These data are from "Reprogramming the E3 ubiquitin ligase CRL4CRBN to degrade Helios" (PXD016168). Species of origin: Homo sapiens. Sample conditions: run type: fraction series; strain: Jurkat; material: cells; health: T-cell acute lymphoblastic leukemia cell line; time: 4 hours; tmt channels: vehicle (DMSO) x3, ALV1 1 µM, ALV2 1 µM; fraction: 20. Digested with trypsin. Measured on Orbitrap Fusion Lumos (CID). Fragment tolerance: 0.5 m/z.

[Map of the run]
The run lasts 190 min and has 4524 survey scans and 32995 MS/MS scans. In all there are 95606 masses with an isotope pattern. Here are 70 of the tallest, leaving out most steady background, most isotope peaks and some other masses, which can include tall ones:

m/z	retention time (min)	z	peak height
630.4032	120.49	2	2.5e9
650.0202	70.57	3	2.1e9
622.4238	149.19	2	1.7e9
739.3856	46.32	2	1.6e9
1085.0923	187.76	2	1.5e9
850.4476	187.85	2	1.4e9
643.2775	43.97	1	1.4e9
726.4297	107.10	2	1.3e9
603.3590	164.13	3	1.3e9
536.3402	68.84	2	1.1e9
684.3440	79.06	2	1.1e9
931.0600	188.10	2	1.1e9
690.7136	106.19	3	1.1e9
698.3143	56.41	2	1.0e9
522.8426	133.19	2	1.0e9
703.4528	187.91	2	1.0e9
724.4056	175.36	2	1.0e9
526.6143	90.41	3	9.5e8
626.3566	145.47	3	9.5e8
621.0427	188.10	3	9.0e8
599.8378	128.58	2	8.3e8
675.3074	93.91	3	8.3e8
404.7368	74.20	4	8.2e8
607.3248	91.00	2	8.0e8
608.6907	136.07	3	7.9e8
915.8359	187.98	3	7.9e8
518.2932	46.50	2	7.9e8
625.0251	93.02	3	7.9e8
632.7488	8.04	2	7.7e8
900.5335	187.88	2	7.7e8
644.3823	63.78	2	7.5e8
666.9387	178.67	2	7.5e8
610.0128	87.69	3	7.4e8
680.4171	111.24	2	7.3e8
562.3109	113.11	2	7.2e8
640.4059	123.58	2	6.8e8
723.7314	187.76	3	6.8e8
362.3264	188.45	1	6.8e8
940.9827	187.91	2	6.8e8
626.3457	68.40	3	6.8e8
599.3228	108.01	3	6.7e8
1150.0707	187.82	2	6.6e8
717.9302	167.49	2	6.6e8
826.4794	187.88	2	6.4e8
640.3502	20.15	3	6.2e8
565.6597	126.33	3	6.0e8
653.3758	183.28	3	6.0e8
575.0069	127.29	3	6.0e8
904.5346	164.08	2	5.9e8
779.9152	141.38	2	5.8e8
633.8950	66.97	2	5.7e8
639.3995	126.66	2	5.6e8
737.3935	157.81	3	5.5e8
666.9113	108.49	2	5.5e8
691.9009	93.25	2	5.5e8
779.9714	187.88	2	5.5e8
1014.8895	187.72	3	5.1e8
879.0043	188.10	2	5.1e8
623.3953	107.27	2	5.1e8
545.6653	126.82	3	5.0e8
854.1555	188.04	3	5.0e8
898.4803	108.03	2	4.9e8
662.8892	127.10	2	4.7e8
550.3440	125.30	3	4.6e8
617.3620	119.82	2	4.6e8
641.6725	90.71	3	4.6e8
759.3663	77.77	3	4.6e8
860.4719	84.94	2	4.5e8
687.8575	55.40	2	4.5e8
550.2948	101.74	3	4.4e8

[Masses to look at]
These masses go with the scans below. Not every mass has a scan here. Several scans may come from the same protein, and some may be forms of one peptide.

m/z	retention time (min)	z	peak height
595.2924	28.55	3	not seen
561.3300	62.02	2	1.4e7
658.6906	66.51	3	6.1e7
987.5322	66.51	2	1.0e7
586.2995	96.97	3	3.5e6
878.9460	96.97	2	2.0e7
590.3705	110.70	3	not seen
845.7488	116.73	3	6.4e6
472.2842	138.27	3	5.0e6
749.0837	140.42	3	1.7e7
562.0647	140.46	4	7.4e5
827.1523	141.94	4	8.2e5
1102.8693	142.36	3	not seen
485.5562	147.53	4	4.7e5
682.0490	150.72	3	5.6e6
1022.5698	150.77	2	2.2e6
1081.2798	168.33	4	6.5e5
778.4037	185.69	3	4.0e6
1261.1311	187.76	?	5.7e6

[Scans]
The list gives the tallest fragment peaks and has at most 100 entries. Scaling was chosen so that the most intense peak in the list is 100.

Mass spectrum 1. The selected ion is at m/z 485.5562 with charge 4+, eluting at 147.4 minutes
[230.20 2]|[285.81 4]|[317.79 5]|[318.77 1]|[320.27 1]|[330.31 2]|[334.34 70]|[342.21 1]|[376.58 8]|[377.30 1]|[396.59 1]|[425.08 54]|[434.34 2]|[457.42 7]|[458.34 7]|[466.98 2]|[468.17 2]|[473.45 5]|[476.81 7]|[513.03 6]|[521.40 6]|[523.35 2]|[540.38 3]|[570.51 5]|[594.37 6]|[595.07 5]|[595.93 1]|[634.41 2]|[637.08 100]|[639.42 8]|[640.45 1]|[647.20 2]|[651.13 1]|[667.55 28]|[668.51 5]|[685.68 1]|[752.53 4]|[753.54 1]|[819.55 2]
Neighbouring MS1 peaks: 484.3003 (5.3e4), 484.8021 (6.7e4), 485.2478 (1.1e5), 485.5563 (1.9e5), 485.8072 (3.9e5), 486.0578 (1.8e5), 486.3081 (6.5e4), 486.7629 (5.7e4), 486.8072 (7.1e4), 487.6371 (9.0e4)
Sequence: [TMT6plex]-YFVLYK[TMT6plex]PPPK[TMT6plex]
Certainty: very high, 99%
Protein: Activating signal cointegrator 1 complex subunit 2 (ASCC2, Q9H1I8)
Peak identities: 473.45 (y2); 570.51 (y3); 285.81 (y3++); 667.55 (y4); 334.34 (y4++); 513.03 (y5++); 540.38 (b2); 639.42 (b3); 752.53 (b4); 458.34 (b5++); 637.08 (b6++); 640.45 (b3 isotope); 668.51 (y4 isotope); 753.54 (b4 isotope)

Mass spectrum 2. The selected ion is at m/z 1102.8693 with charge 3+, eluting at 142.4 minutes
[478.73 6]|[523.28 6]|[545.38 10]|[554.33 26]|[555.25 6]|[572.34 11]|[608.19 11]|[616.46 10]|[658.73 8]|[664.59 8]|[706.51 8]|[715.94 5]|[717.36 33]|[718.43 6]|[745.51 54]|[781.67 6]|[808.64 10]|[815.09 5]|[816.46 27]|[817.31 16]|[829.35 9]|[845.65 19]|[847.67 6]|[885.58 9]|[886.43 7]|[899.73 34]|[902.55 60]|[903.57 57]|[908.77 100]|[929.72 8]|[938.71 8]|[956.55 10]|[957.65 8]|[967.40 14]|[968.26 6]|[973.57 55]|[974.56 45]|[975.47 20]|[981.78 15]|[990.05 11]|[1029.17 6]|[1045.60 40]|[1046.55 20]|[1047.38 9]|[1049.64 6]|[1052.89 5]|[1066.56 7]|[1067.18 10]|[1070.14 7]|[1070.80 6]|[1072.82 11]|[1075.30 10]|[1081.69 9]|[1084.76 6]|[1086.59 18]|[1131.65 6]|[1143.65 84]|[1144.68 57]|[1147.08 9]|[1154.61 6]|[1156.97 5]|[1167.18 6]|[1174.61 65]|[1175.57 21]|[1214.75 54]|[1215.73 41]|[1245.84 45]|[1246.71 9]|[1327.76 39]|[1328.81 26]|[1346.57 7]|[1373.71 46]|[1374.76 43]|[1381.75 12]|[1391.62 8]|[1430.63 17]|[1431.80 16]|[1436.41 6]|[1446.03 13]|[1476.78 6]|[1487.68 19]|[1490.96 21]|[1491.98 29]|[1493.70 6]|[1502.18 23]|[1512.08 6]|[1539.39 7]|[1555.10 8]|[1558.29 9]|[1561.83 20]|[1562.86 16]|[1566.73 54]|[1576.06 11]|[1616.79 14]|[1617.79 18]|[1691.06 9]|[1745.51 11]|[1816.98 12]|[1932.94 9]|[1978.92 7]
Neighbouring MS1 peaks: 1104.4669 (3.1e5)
Sequence: [TMT6plex]-GEEAEASAAEAQGGEQAYLAGLAGQYHLER isolated at M+1
Certainty: very high, 98%
Protein: Gamma-tubulin complex component 6 (TUBGCP6, Q96RT7)
Peak identities: 554.33 (y4); 717.36 (y5); 902.55 (y7); 973.57 (y8); 1086.59 (y9); 1143.65 (y10); 572.34 (y10++); 1214.75 (y11); 608.19 (y11++); 1327.76 (y12); 664.59 (y12++); 1490.96 (y13); 1561.83 (y14); 781.67 (y14++); 938.71 (y17++); 1932.94 (y18); 967.40 (y18++); 1066.56 (y20++); 1245.84 (y24++); 1446.03 (y28++); 545.38 (b3); 616.46 (b4); 745.51 (b5); 816.46 (b6); 1045.60 (b9); 523.28 (b9++); 1174.61 (b10); 1373.71 (b12); 1430.63 (b13); 715.94 (b13++); 1487.68 (b14); 1616.79 (b15); 908.77 (b17++); 1978.92 (b18); 990.05 (b18++); 1566.73 (b29++); 929.72 (y17-H2O++); 899.73 (b17-H2O++); 1436.41 (b27-H2O++); 845.65 (y15++ or y6); 885.58 (b7-H2O or y7-NH3); 956.55 (b8-H2O or y8-NH3); 555.25 (y4 isotope); 718.43 (y5 isotope); 817.31 (b6 isotope); 1144.68 (y10 isotope); 1175.57 (b10 isotope); 1215.73 (y11 isotope); 1328.81 (y12 isotope); 1374.76 (b12 isotope); 1431.80 (b13 isotope); 1562.86 (y14 isotope)

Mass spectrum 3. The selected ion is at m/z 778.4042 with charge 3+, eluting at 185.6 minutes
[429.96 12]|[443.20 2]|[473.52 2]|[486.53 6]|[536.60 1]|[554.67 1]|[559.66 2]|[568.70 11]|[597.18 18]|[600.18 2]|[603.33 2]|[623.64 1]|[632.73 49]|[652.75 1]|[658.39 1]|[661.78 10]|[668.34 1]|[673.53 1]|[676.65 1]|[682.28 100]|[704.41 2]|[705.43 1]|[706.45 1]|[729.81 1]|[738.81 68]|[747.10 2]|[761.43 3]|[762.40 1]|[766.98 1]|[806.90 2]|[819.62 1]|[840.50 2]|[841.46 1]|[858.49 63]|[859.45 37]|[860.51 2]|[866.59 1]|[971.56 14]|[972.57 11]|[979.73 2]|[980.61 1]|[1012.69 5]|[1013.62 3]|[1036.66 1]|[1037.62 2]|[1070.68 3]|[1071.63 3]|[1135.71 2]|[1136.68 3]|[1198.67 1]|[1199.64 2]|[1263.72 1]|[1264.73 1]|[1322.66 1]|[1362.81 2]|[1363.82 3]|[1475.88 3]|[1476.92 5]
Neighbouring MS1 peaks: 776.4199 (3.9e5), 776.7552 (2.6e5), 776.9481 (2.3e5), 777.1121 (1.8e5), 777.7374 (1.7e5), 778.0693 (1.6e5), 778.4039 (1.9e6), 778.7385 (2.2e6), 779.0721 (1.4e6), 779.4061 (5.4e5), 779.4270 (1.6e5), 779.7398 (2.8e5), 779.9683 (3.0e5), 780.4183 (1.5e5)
Sequence: [TMT6plex]-YLAELC[Carbamidomethyl]GVGAVLPGTC[Carbamidomethyl]GGGPR
Certainty: very high, 99%
Protein: Gamma-tubulin complex component 6 (TUBGCP6, Q96RT7)
Peak identities: 704.41 (y7); 761.43 (y8); 858.49 (y9); 429.96 (y9++); 971.56 (y10); 486.53 (y10++); 1070.68 (y11); 1198.67 (y13); 1135.71 (b8); 568.70 (b8++); 597.18 (b9++); 1263.72 (b10); 632.73 (b10++); 1362.81 (b11); 682.28 (b11++); 1475.88 (b12); 738.81 (b12++); 840.50 (y9-H2O); 762.40 (y8 isotope); 841.46 (y9-H2O isotope); 859.45 (y9 isotope); 972.57 (y10 isotope); 1264.73 (b10 isotope)

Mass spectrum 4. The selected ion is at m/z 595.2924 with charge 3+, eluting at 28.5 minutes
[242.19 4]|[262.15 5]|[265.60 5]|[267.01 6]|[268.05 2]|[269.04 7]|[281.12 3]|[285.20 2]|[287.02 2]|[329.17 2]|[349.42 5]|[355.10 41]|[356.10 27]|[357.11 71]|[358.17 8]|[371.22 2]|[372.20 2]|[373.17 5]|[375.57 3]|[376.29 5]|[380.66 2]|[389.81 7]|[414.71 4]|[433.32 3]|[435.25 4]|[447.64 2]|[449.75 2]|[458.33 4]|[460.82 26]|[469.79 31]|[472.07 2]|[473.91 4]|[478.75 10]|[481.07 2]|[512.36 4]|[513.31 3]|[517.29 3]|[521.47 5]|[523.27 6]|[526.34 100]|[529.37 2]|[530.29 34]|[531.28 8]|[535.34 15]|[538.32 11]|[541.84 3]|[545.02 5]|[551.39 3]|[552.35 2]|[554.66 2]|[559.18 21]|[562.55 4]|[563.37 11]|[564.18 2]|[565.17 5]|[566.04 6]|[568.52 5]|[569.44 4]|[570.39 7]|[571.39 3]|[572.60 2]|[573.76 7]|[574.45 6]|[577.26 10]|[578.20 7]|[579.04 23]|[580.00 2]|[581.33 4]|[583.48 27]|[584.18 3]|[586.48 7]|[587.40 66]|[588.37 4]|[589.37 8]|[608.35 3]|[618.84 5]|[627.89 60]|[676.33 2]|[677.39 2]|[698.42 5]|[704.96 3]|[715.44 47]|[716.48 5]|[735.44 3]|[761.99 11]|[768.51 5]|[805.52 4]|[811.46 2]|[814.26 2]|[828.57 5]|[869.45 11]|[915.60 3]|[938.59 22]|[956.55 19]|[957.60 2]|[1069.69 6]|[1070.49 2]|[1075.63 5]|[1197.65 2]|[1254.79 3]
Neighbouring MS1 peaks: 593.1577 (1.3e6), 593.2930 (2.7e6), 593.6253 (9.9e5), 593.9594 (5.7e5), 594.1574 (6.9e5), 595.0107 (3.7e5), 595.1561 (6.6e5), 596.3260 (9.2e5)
Sequence: [TMT6plex]-QYSC[Carbamidomethyl]TSLQGPGNSR
Certainty: very high, 99%
Protein: Homeobox protein Hox-C4 (HOXC4, P09017)
Peak identities: 262.15 (y2); 376.29 (y3); 433.32 (y4); 530.29 (y5); 587.40 (y6); 715.44 (y7); 828.57 (y8); 915.60 (y9); 458.33 (y9++); 521.47 (b2); 608.35 (b3); 768.51 (b4); 869.45 (b5); 956.55 (b6); 478.75 (b6++); 1069.69 (b7); 535.34 (b7++); 1197.65 (b8); 1254.79 (b9); 627.89 (b9++); 761.99 (b12++); 512.36 (y5-H2O); 938.59 (b6-H2O); 526.34 (b7-H2O++); 531.28 (y5 isotope); 588.37 (y6 isotope); 716.48 (y7 isotope); 957.60 (b6 isotope)

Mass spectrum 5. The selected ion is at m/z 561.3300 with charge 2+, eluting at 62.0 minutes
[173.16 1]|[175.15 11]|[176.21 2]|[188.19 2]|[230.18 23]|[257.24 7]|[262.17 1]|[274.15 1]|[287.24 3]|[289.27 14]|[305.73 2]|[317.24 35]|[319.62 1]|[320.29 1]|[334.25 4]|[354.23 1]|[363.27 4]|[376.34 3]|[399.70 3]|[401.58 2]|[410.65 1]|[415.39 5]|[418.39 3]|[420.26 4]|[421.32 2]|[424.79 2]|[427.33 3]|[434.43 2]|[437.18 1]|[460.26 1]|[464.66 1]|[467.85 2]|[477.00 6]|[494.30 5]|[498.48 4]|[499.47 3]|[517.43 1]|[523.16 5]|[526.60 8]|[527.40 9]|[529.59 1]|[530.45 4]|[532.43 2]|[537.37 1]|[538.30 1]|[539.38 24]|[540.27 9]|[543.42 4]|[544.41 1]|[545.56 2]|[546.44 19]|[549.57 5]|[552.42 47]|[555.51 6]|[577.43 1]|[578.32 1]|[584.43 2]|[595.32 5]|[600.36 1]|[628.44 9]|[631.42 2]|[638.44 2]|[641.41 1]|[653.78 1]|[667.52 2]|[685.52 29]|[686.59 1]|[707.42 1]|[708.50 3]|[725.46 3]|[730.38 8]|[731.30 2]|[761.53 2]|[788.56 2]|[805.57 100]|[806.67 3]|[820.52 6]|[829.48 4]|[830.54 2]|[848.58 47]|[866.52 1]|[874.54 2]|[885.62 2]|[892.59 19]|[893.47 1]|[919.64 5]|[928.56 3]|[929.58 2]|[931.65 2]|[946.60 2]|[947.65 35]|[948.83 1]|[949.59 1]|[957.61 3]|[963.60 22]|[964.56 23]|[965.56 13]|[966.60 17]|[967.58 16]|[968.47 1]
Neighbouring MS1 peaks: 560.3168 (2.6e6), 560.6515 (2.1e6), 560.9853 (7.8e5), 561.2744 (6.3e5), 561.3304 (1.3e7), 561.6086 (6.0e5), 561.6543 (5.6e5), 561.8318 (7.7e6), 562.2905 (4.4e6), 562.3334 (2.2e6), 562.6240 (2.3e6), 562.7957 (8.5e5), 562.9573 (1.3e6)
Sequence: [TMT6plex]-SPLTGYVR
Certainty: very high, 99%
Protein: High mobility group protein 20A (HMG20A, Q9NP66)
Peak identities: 175.15 (y1); 494.30 (y4); 595.32 (y5); 708.50 (y6); 805.57 (y7); 317.24 (b1); 527.40 (b3); 628.44 (b4); 685.52 (b5); 848.58 (b6); 947.65 (b7); 257.24 (y2-NH3); 420.26 (y3-NH3); 667.52 (b5-H2O); 289.27 (a1); 820.52 (a6); 919.64 (a7); 552.42 (prec-H2O++); 686.59 (b5 isotope); 806.67 (y7 isotope); 948.83 (b7 isotope)

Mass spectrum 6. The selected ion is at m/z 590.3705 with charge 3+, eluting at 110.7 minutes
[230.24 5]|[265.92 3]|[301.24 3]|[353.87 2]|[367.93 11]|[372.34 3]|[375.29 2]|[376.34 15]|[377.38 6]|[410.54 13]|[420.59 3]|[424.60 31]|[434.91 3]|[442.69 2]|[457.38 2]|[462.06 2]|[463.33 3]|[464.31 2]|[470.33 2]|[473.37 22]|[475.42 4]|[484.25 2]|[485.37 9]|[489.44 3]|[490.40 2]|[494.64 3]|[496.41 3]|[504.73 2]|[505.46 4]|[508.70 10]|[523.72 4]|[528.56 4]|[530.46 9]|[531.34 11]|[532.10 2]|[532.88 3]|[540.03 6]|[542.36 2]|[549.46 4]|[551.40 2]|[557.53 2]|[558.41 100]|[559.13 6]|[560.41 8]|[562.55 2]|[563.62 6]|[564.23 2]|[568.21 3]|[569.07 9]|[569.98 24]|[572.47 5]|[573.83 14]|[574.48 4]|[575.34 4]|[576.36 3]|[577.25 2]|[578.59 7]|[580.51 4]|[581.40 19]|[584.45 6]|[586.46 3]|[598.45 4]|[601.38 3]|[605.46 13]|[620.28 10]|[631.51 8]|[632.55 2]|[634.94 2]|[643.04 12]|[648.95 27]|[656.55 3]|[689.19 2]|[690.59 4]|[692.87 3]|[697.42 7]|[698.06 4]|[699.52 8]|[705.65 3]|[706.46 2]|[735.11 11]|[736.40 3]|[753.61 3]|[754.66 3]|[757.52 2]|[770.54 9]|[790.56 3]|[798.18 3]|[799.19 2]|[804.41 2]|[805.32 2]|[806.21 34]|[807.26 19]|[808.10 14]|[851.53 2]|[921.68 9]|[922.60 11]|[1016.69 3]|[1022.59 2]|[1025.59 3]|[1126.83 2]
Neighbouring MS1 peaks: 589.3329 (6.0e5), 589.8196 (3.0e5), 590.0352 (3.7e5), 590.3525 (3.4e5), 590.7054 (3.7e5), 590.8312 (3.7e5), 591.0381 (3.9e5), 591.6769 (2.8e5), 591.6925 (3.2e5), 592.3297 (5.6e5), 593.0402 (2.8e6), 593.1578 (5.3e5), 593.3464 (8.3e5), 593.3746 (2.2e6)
Sequence: [TMT6plex]-ALRK[TMT6plex]HAEEK[TMT6plex]
Certainty: very low, 25%
Other possibilities: [TMT6plex]-QDVATVLLLNPK[TMT6plex], very low, 10%
Another sequence also explains some of the peaks.
Peak identities under the best match: 376.34 (y1); 505.46 (y2); 735.11 (y8++); 301.24 (b1)

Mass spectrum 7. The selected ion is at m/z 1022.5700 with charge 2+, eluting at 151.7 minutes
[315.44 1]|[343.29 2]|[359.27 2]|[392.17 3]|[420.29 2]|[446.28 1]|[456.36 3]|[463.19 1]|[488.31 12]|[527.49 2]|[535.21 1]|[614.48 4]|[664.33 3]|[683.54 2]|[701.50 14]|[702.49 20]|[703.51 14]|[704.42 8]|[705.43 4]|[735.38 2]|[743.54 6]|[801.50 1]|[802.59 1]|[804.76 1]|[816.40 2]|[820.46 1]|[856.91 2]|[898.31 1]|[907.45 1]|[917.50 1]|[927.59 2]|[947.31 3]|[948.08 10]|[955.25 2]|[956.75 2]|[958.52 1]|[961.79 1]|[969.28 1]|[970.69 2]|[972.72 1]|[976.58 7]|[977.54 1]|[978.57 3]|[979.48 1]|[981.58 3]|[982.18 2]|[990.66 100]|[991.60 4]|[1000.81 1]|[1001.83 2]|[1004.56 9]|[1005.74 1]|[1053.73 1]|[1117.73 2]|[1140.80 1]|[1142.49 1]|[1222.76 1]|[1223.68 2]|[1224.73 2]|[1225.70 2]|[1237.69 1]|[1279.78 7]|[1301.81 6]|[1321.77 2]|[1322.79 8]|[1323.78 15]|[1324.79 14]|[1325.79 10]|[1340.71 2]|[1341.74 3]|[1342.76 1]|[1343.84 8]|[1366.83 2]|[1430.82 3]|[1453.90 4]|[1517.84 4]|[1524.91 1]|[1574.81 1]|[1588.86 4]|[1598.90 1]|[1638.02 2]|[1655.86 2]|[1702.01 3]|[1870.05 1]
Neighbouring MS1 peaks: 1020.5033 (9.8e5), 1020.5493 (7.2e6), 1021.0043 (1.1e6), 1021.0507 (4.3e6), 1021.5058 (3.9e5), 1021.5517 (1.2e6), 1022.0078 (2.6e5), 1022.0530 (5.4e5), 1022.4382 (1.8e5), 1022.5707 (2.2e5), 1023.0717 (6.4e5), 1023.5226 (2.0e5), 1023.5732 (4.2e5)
Sequence: [TMT6plex]-IIASSPEM[Oxidation]NLPTVSALR
Certainty: very high, 99%
Protein: Pyrroline-5-carboxylate reductase 2 (PYCR2, Q96C36)
Peak identities: 359.27 (y3); 743.54 (y7); 970.69 (y9); 1343.84 (y12); 1430.82 (y13); 1517.84 (y14); 1588.86 (y15); 1702.01 (y16); 343.29 (b1); 456.36 (b2); 527.49 (b3); 614.48 (b4); 701.50 (b5); 1301.81 (b10); 1598.90 (b13); 1870.05 (b16)

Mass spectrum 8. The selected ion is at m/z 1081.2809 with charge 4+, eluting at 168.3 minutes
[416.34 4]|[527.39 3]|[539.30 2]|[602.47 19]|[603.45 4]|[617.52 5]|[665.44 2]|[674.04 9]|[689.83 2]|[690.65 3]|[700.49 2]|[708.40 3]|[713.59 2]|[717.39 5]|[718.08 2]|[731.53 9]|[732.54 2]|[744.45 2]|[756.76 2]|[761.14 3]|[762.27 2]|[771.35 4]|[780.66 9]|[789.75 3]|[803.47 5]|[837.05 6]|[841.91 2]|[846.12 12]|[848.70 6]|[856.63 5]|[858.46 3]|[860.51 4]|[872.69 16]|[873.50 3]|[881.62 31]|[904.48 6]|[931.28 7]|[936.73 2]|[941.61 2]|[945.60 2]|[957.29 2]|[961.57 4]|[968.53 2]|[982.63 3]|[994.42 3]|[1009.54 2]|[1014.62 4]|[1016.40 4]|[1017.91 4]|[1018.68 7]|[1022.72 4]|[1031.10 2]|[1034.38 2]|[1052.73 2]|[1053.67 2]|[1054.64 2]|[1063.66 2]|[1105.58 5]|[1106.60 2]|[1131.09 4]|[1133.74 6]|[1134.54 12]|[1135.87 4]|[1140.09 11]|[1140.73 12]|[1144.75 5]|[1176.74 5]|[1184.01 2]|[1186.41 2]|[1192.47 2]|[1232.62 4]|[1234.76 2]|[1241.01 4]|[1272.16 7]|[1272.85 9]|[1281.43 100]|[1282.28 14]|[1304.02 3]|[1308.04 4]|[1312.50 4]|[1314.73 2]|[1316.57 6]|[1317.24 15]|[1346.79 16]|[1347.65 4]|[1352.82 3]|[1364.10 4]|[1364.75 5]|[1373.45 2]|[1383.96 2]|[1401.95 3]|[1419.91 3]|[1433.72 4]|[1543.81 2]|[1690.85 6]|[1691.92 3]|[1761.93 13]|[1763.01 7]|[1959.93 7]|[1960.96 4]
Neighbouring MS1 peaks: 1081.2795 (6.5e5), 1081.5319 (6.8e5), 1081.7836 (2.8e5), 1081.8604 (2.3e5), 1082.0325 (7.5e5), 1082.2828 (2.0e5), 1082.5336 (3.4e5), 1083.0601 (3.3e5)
Sequence: [TMT6plex]-N[Deamidated]GQC[Carbamidomethyl]LTGTNGISSGLAPGQPFPSSQGSLC[Carbamidomethyl]ISGTEEPEK[TMT6plex]
Certainty: high, 85%
Other possibilities: [TMT6plex]-NGQ[Deamidated]C[Carbamidomethyl]LTGTNGISSGLAPGQPFPSSQGSLC[Carbamidomethyl]ISGTEEPEK[TMT6plex], very low, 5%
The doubt is over which residue is modified.
Protein: Ankyrin repeat domain-containing protein 10 (ANKRD10, Q9NXR5)
Peak identities under the best match: 602.47 (y3); 731.53 (y4); 860.51 (y5); 1018.68 (y7); 1105.58 (y8); 1140.09 (y19++); 1232.62 (y21++); 1281.43 (y22++); 1373.45 (y24++); 1401.95 (y25++); 803.47 (b5); 904.48 (b6); 1176.74 (b9); 1346.79 (b11); 674.04 (b11++); 1433.72 (b12); 1690.85 (b15); 846.12 (b15++); 1761.93 (b16); 881.62 (b16++); 1022.72 (b19++); 1144.75 (b21++); 713.59 (y4-H2O); 603.45 (y3 isotope); 732.54 (y4 isotope); 1106.60 (y8 isotope); 1347.65 (b11 isotope); 1691.92 (b15 isotope); 1763.01 (b16 isotope)

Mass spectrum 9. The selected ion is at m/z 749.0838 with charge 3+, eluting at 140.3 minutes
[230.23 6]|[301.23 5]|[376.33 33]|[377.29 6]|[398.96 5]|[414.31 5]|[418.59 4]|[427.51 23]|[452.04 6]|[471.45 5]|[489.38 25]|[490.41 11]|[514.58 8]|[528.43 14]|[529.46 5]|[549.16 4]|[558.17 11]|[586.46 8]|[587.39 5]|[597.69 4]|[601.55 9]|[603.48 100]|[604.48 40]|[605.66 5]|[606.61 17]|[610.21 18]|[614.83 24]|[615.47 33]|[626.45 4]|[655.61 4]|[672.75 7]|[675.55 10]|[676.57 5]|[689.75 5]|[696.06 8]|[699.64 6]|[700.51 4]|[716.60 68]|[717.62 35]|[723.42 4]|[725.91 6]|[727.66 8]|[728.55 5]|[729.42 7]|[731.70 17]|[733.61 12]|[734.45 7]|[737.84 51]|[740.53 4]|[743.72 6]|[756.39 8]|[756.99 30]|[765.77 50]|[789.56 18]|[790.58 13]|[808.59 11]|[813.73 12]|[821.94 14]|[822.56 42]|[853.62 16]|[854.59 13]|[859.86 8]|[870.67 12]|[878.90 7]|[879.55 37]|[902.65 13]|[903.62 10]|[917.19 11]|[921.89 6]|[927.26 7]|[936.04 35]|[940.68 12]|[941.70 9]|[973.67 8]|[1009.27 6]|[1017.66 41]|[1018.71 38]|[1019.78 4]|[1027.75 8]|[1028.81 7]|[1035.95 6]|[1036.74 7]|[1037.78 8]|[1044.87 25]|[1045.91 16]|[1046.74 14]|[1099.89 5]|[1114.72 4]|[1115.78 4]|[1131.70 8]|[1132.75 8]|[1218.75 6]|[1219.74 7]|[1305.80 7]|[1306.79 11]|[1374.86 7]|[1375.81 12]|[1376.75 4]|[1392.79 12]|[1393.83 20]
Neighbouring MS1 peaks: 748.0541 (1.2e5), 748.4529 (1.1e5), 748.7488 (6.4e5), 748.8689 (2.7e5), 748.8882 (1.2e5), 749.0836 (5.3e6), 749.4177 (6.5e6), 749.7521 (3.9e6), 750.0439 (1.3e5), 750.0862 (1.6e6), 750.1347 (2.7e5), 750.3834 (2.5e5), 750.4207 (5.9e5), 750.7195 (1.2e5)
Sequence: [TMT6plex]-ALNFNLDNSSSHLNLK[TMT6plex]
Certainty: very high, 99%
Protein: FSD1-like protein (FSD1L, Q9BXM9)
Peak identities: 376.33 (y1); 489.38 (y2); 603.48 (y3); 716.60 (y4); 853.62 (y5); 427.51 (y5++); 940.68 (y6); 1027.75 (y7); 1114.72 (y8); 558.17 (y8++); 614.83 (y9++); 301.23 (b1); 414.31 (b2); 528.43 (b3); 675.55 (b4); 789.56 (b5); 902.65 (b6); 1017.66 (b7); 1131.70 (b8); 1218.75 (b9); 610.21 (b9++); 1305.80 (b10); 1392.79 (b11); 765.77 (b12++); 821.94 (b13++); 586.46 (y3-NH3); 377.29 (y1 isotope); 490.41 (y2 isotope); 529.46 (b3 isotope); 604.48 (y3 isotope); 676.57 (b4 isotope); 717.62 (y4 isotope); 941.70 (y6 isotope); 1028.81 (y7 isotope)

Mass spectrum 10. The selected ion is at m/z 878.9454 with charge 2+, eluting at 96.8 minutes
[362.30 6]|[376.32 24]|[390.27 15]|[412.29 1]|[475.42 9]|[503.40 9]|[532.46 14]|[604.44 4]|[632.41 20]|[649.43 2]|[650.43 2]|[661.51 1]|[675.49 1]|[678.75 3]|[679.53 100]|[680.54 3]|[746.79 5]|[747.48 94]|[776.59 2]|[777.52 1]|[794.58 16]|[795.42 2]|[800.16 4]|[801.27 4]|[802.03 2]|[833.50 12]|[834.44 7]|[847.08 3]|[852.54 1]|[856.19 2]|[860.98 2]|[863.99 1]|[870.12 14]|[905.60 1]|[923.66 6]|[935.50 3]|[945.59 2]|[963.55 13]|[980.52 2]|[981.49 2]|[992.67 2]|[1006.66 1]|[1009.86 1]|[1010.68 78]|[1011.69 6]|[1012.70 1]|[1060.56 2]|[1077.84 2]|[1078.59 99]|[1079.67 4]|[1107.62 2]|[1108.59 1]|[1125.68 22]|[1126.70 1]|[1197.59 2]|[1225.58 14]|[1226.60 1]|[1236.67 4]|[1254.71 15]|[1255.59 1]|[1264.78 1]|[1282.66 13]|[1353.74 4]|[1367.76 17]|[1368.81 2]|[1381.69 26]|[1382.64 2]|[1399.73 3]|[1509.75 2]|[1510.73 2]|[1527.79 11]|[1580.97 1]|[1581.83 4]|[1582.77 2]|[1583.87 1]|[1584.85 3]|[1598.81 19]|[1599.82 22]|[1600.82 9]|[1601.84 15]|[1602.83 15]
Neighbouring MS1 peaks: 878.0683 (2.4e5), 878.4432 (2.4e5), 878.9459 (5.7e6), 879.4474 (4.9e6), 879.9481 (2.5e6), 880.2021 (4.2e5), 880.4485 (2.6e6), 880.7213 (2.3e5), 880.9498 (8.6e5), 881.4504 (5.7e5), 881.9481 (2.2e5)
Sequence: [TMT6plex]-C[Carbamidomethyl]LEDSEDFGVK[TMT6plex]
Certainty: very high, 99%
Protein: Ankyrin repeat domain-containing protein 10 (ANKRD10, Q9NXR5)
Peak identities: 376.32 (y1); 532.46 (y3); 679.53 (y4); 794.58 (y5); 923.66 (y6); 1010.68 (y7); 1125.68 (y8); 1254.71 (y9); 1367.76 (y10); 390.27 (b1); 503.40 (b2); 632.41 (b3); 747.48 (b4); 834.44 (b5); 963.55 (b6); 1078.59 (b7); 1225.58 (b8); 1282.66 (b9); 1381.69 (b10); 992.67 (y7-H2O); 1107.62 (y8-H2O); 1236.67 (y9-H2O); 1060.56 (b7-H2O); 362.30 (a1); 604.44 (a3); 935.50 (a6); 1353.74 (a10); 475.42 (y2 or a2); 870.12 (prec-H2O++); 680.54 (y4 isotope); 795.42 (y5 isotope); 1011.69 (y7 isotope); 1079.67 (b7 isotope); 1126.70 (y8 isotope); 1226.60 (b8 isotope); 1255.59 (y9 isotope); 1368.81 (y10 isotope); 1382.64 (b10 isotope)

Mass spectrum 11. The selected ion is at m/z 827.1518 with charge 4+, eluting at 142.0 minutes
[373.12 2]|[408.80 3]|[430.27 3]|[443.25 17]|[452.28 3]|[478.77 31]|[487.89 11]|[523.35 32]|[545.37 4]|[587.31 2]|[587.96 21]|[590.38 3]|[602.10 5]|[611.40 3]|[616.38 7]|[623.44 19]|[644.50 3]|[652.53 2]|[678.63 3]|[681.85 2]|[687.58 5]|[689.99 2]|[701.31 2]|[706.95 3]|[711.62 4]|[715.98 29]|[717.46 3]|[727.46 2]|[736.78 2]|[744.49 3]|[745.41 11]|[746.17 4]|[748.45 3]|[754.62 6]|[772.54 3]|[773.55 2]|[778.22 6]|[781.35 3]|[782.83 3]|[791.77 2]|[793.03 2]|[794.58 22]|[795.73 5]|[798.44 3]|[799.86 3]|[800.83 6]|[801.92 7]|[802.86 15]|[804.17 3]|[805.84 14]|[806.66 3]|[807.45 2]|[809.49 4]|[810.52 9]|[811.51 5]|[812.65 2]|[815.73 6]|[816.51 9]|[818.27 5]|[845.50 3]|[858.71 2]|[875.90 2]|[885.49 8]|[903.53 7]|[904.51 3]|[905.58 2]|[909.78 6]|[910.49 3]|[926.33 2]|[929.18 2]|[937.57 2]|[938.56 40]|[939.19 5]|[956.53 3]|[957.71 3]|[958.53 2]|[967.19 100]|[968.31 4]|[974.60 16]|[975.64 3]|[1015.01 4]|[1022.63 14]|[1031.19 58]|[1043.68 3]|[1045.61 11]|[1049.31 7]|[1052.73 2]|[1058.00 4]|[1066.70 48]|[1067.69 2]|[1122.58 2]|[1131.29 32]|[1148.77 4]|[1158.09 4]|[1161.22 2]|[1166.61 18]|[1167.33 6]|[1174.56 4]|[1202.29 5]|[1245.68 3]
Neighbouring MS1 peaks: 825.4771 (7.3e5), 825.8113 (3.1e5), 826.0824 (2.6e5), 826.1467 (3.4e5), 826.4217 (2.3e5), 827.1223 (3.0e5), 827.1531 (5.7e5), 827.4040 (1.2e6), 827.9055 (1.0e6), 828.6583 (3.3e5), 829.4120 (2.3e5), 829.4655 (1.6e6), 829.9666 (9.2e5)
Sequence: [TMT6plex]-GEEAEASAAEAQGGEQAYLAGLAGQYHLER
Certainty: very high, 99%
Protein: Gamma-tubulin complex component 6 (TUBGCP6, Q96RT7)
Peak identities: 938.56 (y17++); 967.19 (y18++); 1031.19 (y19++); 1066.70 (y20++); 1131.29 (y21++); 1166.61 (y22++); 545.37 (b3); 616.38 (b4); 745.41 (b5); 816.51 (b6); 903.53 (b7); 974.60 (b8); 1045.61 (b9); 523.35 (b9++); 1174.56 (b10); 587.96 (b10++); 623.44 (b11++); 715.98 (b13++); 727.46 (b5-H2O); 798.44 (b6-H2O); 904.51 (b7 isotope); 975.64 (b8 isotope)

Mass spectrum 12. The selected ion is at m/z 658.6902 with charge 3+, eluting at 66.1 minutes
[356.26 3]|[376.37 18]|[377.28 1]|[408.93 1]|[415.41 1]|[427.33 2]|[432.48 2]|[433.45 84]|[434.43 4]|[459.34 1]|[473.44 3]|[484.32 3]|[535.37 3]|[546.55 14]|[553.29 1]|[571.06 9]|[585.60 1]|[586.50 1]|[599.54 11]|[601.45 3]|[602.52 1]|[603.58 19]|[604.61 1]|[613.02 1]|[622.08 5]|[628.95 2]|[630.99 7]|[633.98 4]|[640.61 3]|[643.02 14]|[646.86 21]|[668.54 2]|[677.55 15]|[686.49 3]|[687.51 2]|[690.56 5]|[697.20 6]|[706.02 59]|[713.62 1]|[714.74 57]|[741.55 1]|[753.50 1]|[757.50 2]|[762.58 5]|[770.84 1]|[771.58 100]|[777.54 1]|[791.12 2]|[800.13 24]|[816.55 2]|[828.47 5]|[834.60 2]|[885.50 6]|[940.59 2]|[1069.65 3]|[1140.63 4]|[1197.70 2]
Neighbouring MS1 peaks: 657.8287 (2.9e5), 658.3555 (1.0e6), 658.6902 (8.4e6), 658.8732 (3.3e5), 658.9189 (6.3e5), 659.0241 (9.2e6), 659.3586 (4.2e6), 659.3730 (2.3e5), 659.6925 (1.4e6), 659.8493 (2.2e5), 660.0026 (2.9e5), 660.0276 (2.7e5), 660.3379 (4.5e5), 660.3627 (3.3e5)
Sequence: [TMT6plex]-ENQIPEEAGSSGLGK[TMT6plex]
Certainty: very high, 99%
Protein: PCNA-associated factor (PCLAF, Q15004)
Peak identities: 376.37 (y1); 433.45 (y2); 546.55 (y3); 603.58 (y4); 690.56 (y5); 834.60 (y7); 630.99 (y11++); 473.44 (b2); 601.45 (b3); 940.59 (b6); 1069.65 (b7); 535.37 (b7++); 1140.63 (b8); 571.06 (b8++); 1197.70 (b9); 599.54 (b9++); 643.02 (b10++); 714.74 (b12++); 771.58 (b13++); 800.13 (b14++); 622.08 (y11-H2O++); 633.98 (b10-H2O++); 677.55 (b11-H2O++); 706.02 (b12-H2O++); 762.58 (b13-H2O++); 791.12 (b14-H2O++); 377.28 (y1 isotope); 434.43 (y2 isotope); 602.52 (b3 isotope); 604.61 (y4 isotope)

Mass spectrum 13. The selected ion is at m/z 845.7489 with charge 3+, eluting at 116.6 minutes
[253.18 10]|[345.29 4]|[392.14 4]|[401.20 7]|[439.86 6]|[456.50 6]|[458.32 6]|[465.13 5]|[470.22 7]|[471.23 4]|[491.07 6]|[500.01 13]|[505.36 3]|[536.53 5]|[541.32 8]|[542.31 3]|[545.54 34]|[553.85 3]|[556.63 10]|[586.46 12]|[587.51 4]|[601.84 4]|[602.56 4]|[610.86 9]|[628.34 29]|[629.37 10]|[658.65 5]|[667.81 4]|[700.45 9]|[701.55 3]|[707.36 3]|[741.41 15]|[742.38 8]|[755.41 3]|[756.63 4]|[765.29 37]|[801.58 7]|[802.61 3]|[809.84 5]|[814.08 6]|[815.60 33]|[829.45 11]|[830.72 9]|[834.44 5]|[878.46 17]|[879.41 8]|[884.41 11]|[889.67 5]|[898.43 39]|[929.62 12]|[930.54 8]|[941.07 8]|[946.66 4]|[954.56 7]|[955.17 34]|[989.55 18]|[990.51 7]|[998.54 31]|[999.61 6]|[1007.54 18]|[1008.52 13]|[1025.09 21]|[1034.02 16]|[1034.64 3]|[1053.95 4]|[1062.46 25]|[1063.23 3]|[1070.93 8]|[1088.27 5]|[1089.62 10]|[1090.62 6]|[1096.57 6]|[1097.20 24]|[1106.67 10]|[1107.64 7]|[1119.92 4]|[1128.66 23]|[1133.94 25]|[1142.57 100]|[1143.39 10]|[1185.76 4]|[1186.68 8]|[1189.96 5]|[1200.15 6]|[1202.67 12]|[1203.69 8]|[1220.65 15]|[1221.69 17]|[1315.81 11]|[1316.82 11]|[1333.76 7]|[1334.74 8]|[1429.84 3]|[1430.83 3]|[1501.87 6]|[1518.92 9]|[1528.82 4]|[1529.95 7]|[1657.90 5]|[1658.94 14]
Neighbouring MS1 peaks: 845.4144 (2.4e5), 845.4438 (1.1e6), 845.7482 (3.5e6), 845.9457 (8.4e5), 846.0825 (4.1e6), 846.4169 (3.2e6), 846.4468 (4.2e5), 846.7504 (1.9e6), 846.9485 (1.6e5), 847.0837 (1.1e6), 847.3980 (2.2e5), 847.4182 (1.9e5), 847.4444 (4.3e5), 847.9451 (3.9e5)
Sequence: [TMT6plex]-DIQNTQC[Carbamidomethyl]LLNVEHLSAGC[Carbamidomethyl]PH
Certainty: very high, 99%
Protein: Staphylococcal nuclease domain-containing protein 1 (SND1, Q7KZF4)
Peak identities: 253.18 (y2); 470.22 (y4); 541.32 (y5); 628.34 (y6); 741.41 (y7); 878.46 (y8); 1007.54 (y9); 1106.67 (y10); 553.85 (y10++); 1220.65 (y11); 610.86 (y11++); 1333.76 (y12); 345.29 (b1); 458.32 (b2); 586.46 (b3); 700.45 (b4); 801.58 (b5); 929.62 (b6); 1089.62 (b7); 545.54 (b7++); 1202.67 (b8); 1315.81 (b9); 1429.84 (b10); 1528.82 (b11); 765.29 (b11++); 1657.90 (b12); 829.45 (b12++); 898.43 (b13++); 954.56 (b14++); 1034.02 (b16++); 1062.46 (b17++); 542.31 (y5 isotope); 587.51 (b3 isotope); 629.37 (y6 isotope); 701.55 (b4 isotope); 742.38 (y7 isotope); 802.61 (b5 isotope); 879.41 (y8 isotope); 930.54 (b6 isotope); 1008.52 (y9 isotope); 1090.62 (b7 isotope); 1107.64 (y10 isotope); 1203.69 (b8 isotope); 1316.82 (b9 isotope); 1430.83 (b10 isotope)

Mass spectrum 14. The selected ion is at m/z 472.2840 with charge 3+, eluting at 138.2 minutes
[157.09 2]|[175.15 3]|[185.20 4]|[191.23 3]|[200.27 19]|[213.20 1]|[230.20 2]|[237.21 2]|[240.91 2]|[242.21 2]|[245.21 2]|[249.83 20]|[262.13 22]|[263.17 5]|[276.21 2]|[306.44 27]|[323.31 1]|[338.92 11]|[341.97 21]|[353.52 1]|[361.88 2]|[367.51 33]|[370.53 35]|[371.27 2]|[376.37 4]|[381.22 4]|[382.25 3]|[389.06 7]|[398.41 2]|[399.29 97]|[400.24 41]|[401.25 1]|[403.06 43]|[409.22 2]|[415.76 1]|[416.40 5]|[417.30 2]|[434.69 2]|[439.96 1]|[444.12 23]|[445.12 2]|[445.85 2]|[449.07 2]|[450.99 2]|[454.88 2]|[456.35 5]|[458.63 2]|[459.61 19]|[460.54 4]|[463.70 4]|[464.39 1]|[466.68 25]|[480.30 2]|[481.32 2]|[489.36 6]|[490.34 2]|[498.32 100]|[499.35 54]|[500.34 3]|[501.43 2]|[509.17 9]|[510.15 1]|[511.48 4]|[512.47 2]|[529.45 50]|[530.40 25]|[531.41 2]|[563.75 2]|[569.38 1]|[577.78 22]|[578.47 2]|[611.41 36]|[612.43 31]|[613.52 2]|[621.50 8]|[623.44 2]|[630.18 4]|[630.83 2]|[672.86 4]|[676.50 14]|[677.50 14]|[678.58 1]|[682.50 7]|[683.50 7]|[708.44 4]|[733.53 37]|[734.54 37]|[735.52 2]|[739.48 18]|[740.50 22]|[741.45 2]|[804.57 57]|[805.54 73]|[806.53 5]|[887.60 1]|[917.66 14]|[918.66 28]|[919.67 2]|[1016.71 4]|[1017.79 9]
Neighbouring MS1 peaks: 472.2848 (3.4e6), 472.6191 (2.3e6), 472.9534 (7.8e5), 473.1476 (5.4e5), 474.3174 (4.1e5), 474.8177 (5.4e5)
Sequence: [TMT6plex]-VSLFGALVHSR
Certainty: very high, 99%
Protein: Gamma-tubulin complex component 6 (TUBGCP6, Q96RT7)
Peak identities: 175.15 (y1); 262.13 (y2); 399.29 (y3); 200.27 (y3++); 498.32 (y4); 249.83 (y4++); 611.41 (y5); 306.44 (y5++); 682.50 (y6); 341.97 (y6++); 739.48 (y7); 370.53 (y7++); 444.12 (y8++); 416.40 (b2); 529.45 (b3); 676.50 (b4); 338.92 (b4++); 733.53 (b5); 367.51 (b5++); 804.57 (b6); 403.06 (b6++); 917.66 (b7); 459.61 (b7++); 1016.71 (b8); 509.17 (b8++); 577.78 (b9++); 381.22 (y3-H2O); 480.30 (y4-H2O); 481.32 (y4-NH3); 511.48 (b3-H2O); 466.68 (prec-H2O+++); 417.30 (b2 isotope); 512.47 (b3-H2O isotope)

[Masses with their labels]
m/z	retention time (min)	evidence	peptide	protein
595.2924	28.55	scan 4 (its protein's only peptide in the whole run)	[TMT6plex]-QYSC[Carbamidomethyl]TSLQGPGNSR	HOXC4 (rests on one peptide)
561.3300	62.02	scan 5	[TMT6plex]-SPLTGYVR	HMG20A
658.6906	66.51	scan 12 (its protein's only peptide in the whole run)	[TMT6plex]-ENQIPEEAGSSGLGK[TMT6plex]	PCLAF (rests on one peptide)
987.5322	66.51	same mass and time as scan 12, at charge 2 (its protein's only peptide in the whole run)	[TMT6plex]-ENQIPEEAGSSGLGK[TMT6plex]	PCLAF (rests on one peptide)
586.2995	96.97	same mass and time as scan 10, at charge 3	[TMT6plex]-C[Carbamidomethyl]LEDSEDFGVK[TMT6plex]	ANKRD10
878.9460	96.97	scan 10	[TMT6plex]-C[Carbamidomethyl]LEDSEDFGVK[TMT6plex]	ANKRD10
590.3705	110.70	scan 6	[TMT6plex]-ALRK[TMT6plex]HAEEK[TMT6plex] (only a guess)	-
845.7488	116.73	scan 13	[TMT6plex]-DIQNTQC[Carbamidomethyl]LLNVEHLSAGC[Carbamidomethyl]PH	SND1
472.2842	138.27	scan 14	[TMT6plex]-VSLFGALVHSR	TUBGCP6
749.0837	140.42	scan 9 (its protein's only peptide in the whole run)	[TMT6plex]-ALNFNLDNSSSHLNLK[TMT6plex]	FSD1L (rests on one peptide)
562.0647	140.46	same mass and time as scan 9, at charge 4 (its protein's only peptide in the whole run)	[TMT6plex]-ALNFNLDNSSSHLNLK[TMT6plex]	FSD1L (rests on one peptide)
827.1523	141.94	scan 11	[TMT6plex]-GEEAEASAAEAQGGEQAYLAGLAGQYHLER	TUBGCP6
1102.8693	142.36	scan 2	[TMT6plex]-GEEAEASAAEAQGGEQAYLAGLAGQYHLER isolated at M+1	TUBGCP6
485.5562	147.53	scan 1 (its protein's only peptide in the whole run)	[TMT6plex]-YFVLYK[TMT6plex]PPPK[TMT6plex]	ASCC2 (rests on one peptide)
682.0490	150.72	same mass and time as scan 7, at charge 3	[TMT6plex]-IIASSPEM[Oxidation]NLPTVSALR	PYCR2
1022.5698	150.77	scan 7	[TMT6plex]-IIASSPEM[Oxidation]NLPTVSALR	PYCR2
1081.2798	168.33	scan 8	[TMT6plex]-N[Deamidated]GQC[Carbamidomethyl]LTGTNGISSGLAPGQPFPSSQGSLC[Carbamidomethyl]ISGTEEPEK[TMT6plex] (site uncertain)	ANKRD10
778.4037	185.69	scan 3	[TMT6plex]-YLAELC[Carbamidomethyl]GVGAVLPGTC[Carbamidomethyl]GGGPR	TUBGCP6
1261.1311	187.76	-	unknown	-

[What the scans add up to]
- Scans 2, 3, 11 and 14: 3 peptides of Gamma-tubulin complex component 6 (TUBGCP6, Q96RT7). These scans cover residues 212-222, 472-492 and 1401-1430 of its 1819 residues.
- Scans 8 and 10: 2 peptides of Ankyrin repeat domain-containing protein 10 (ANKRD10, Q9NXR5). These scans cover residues 215-225 and 299-336 of its 420 residues.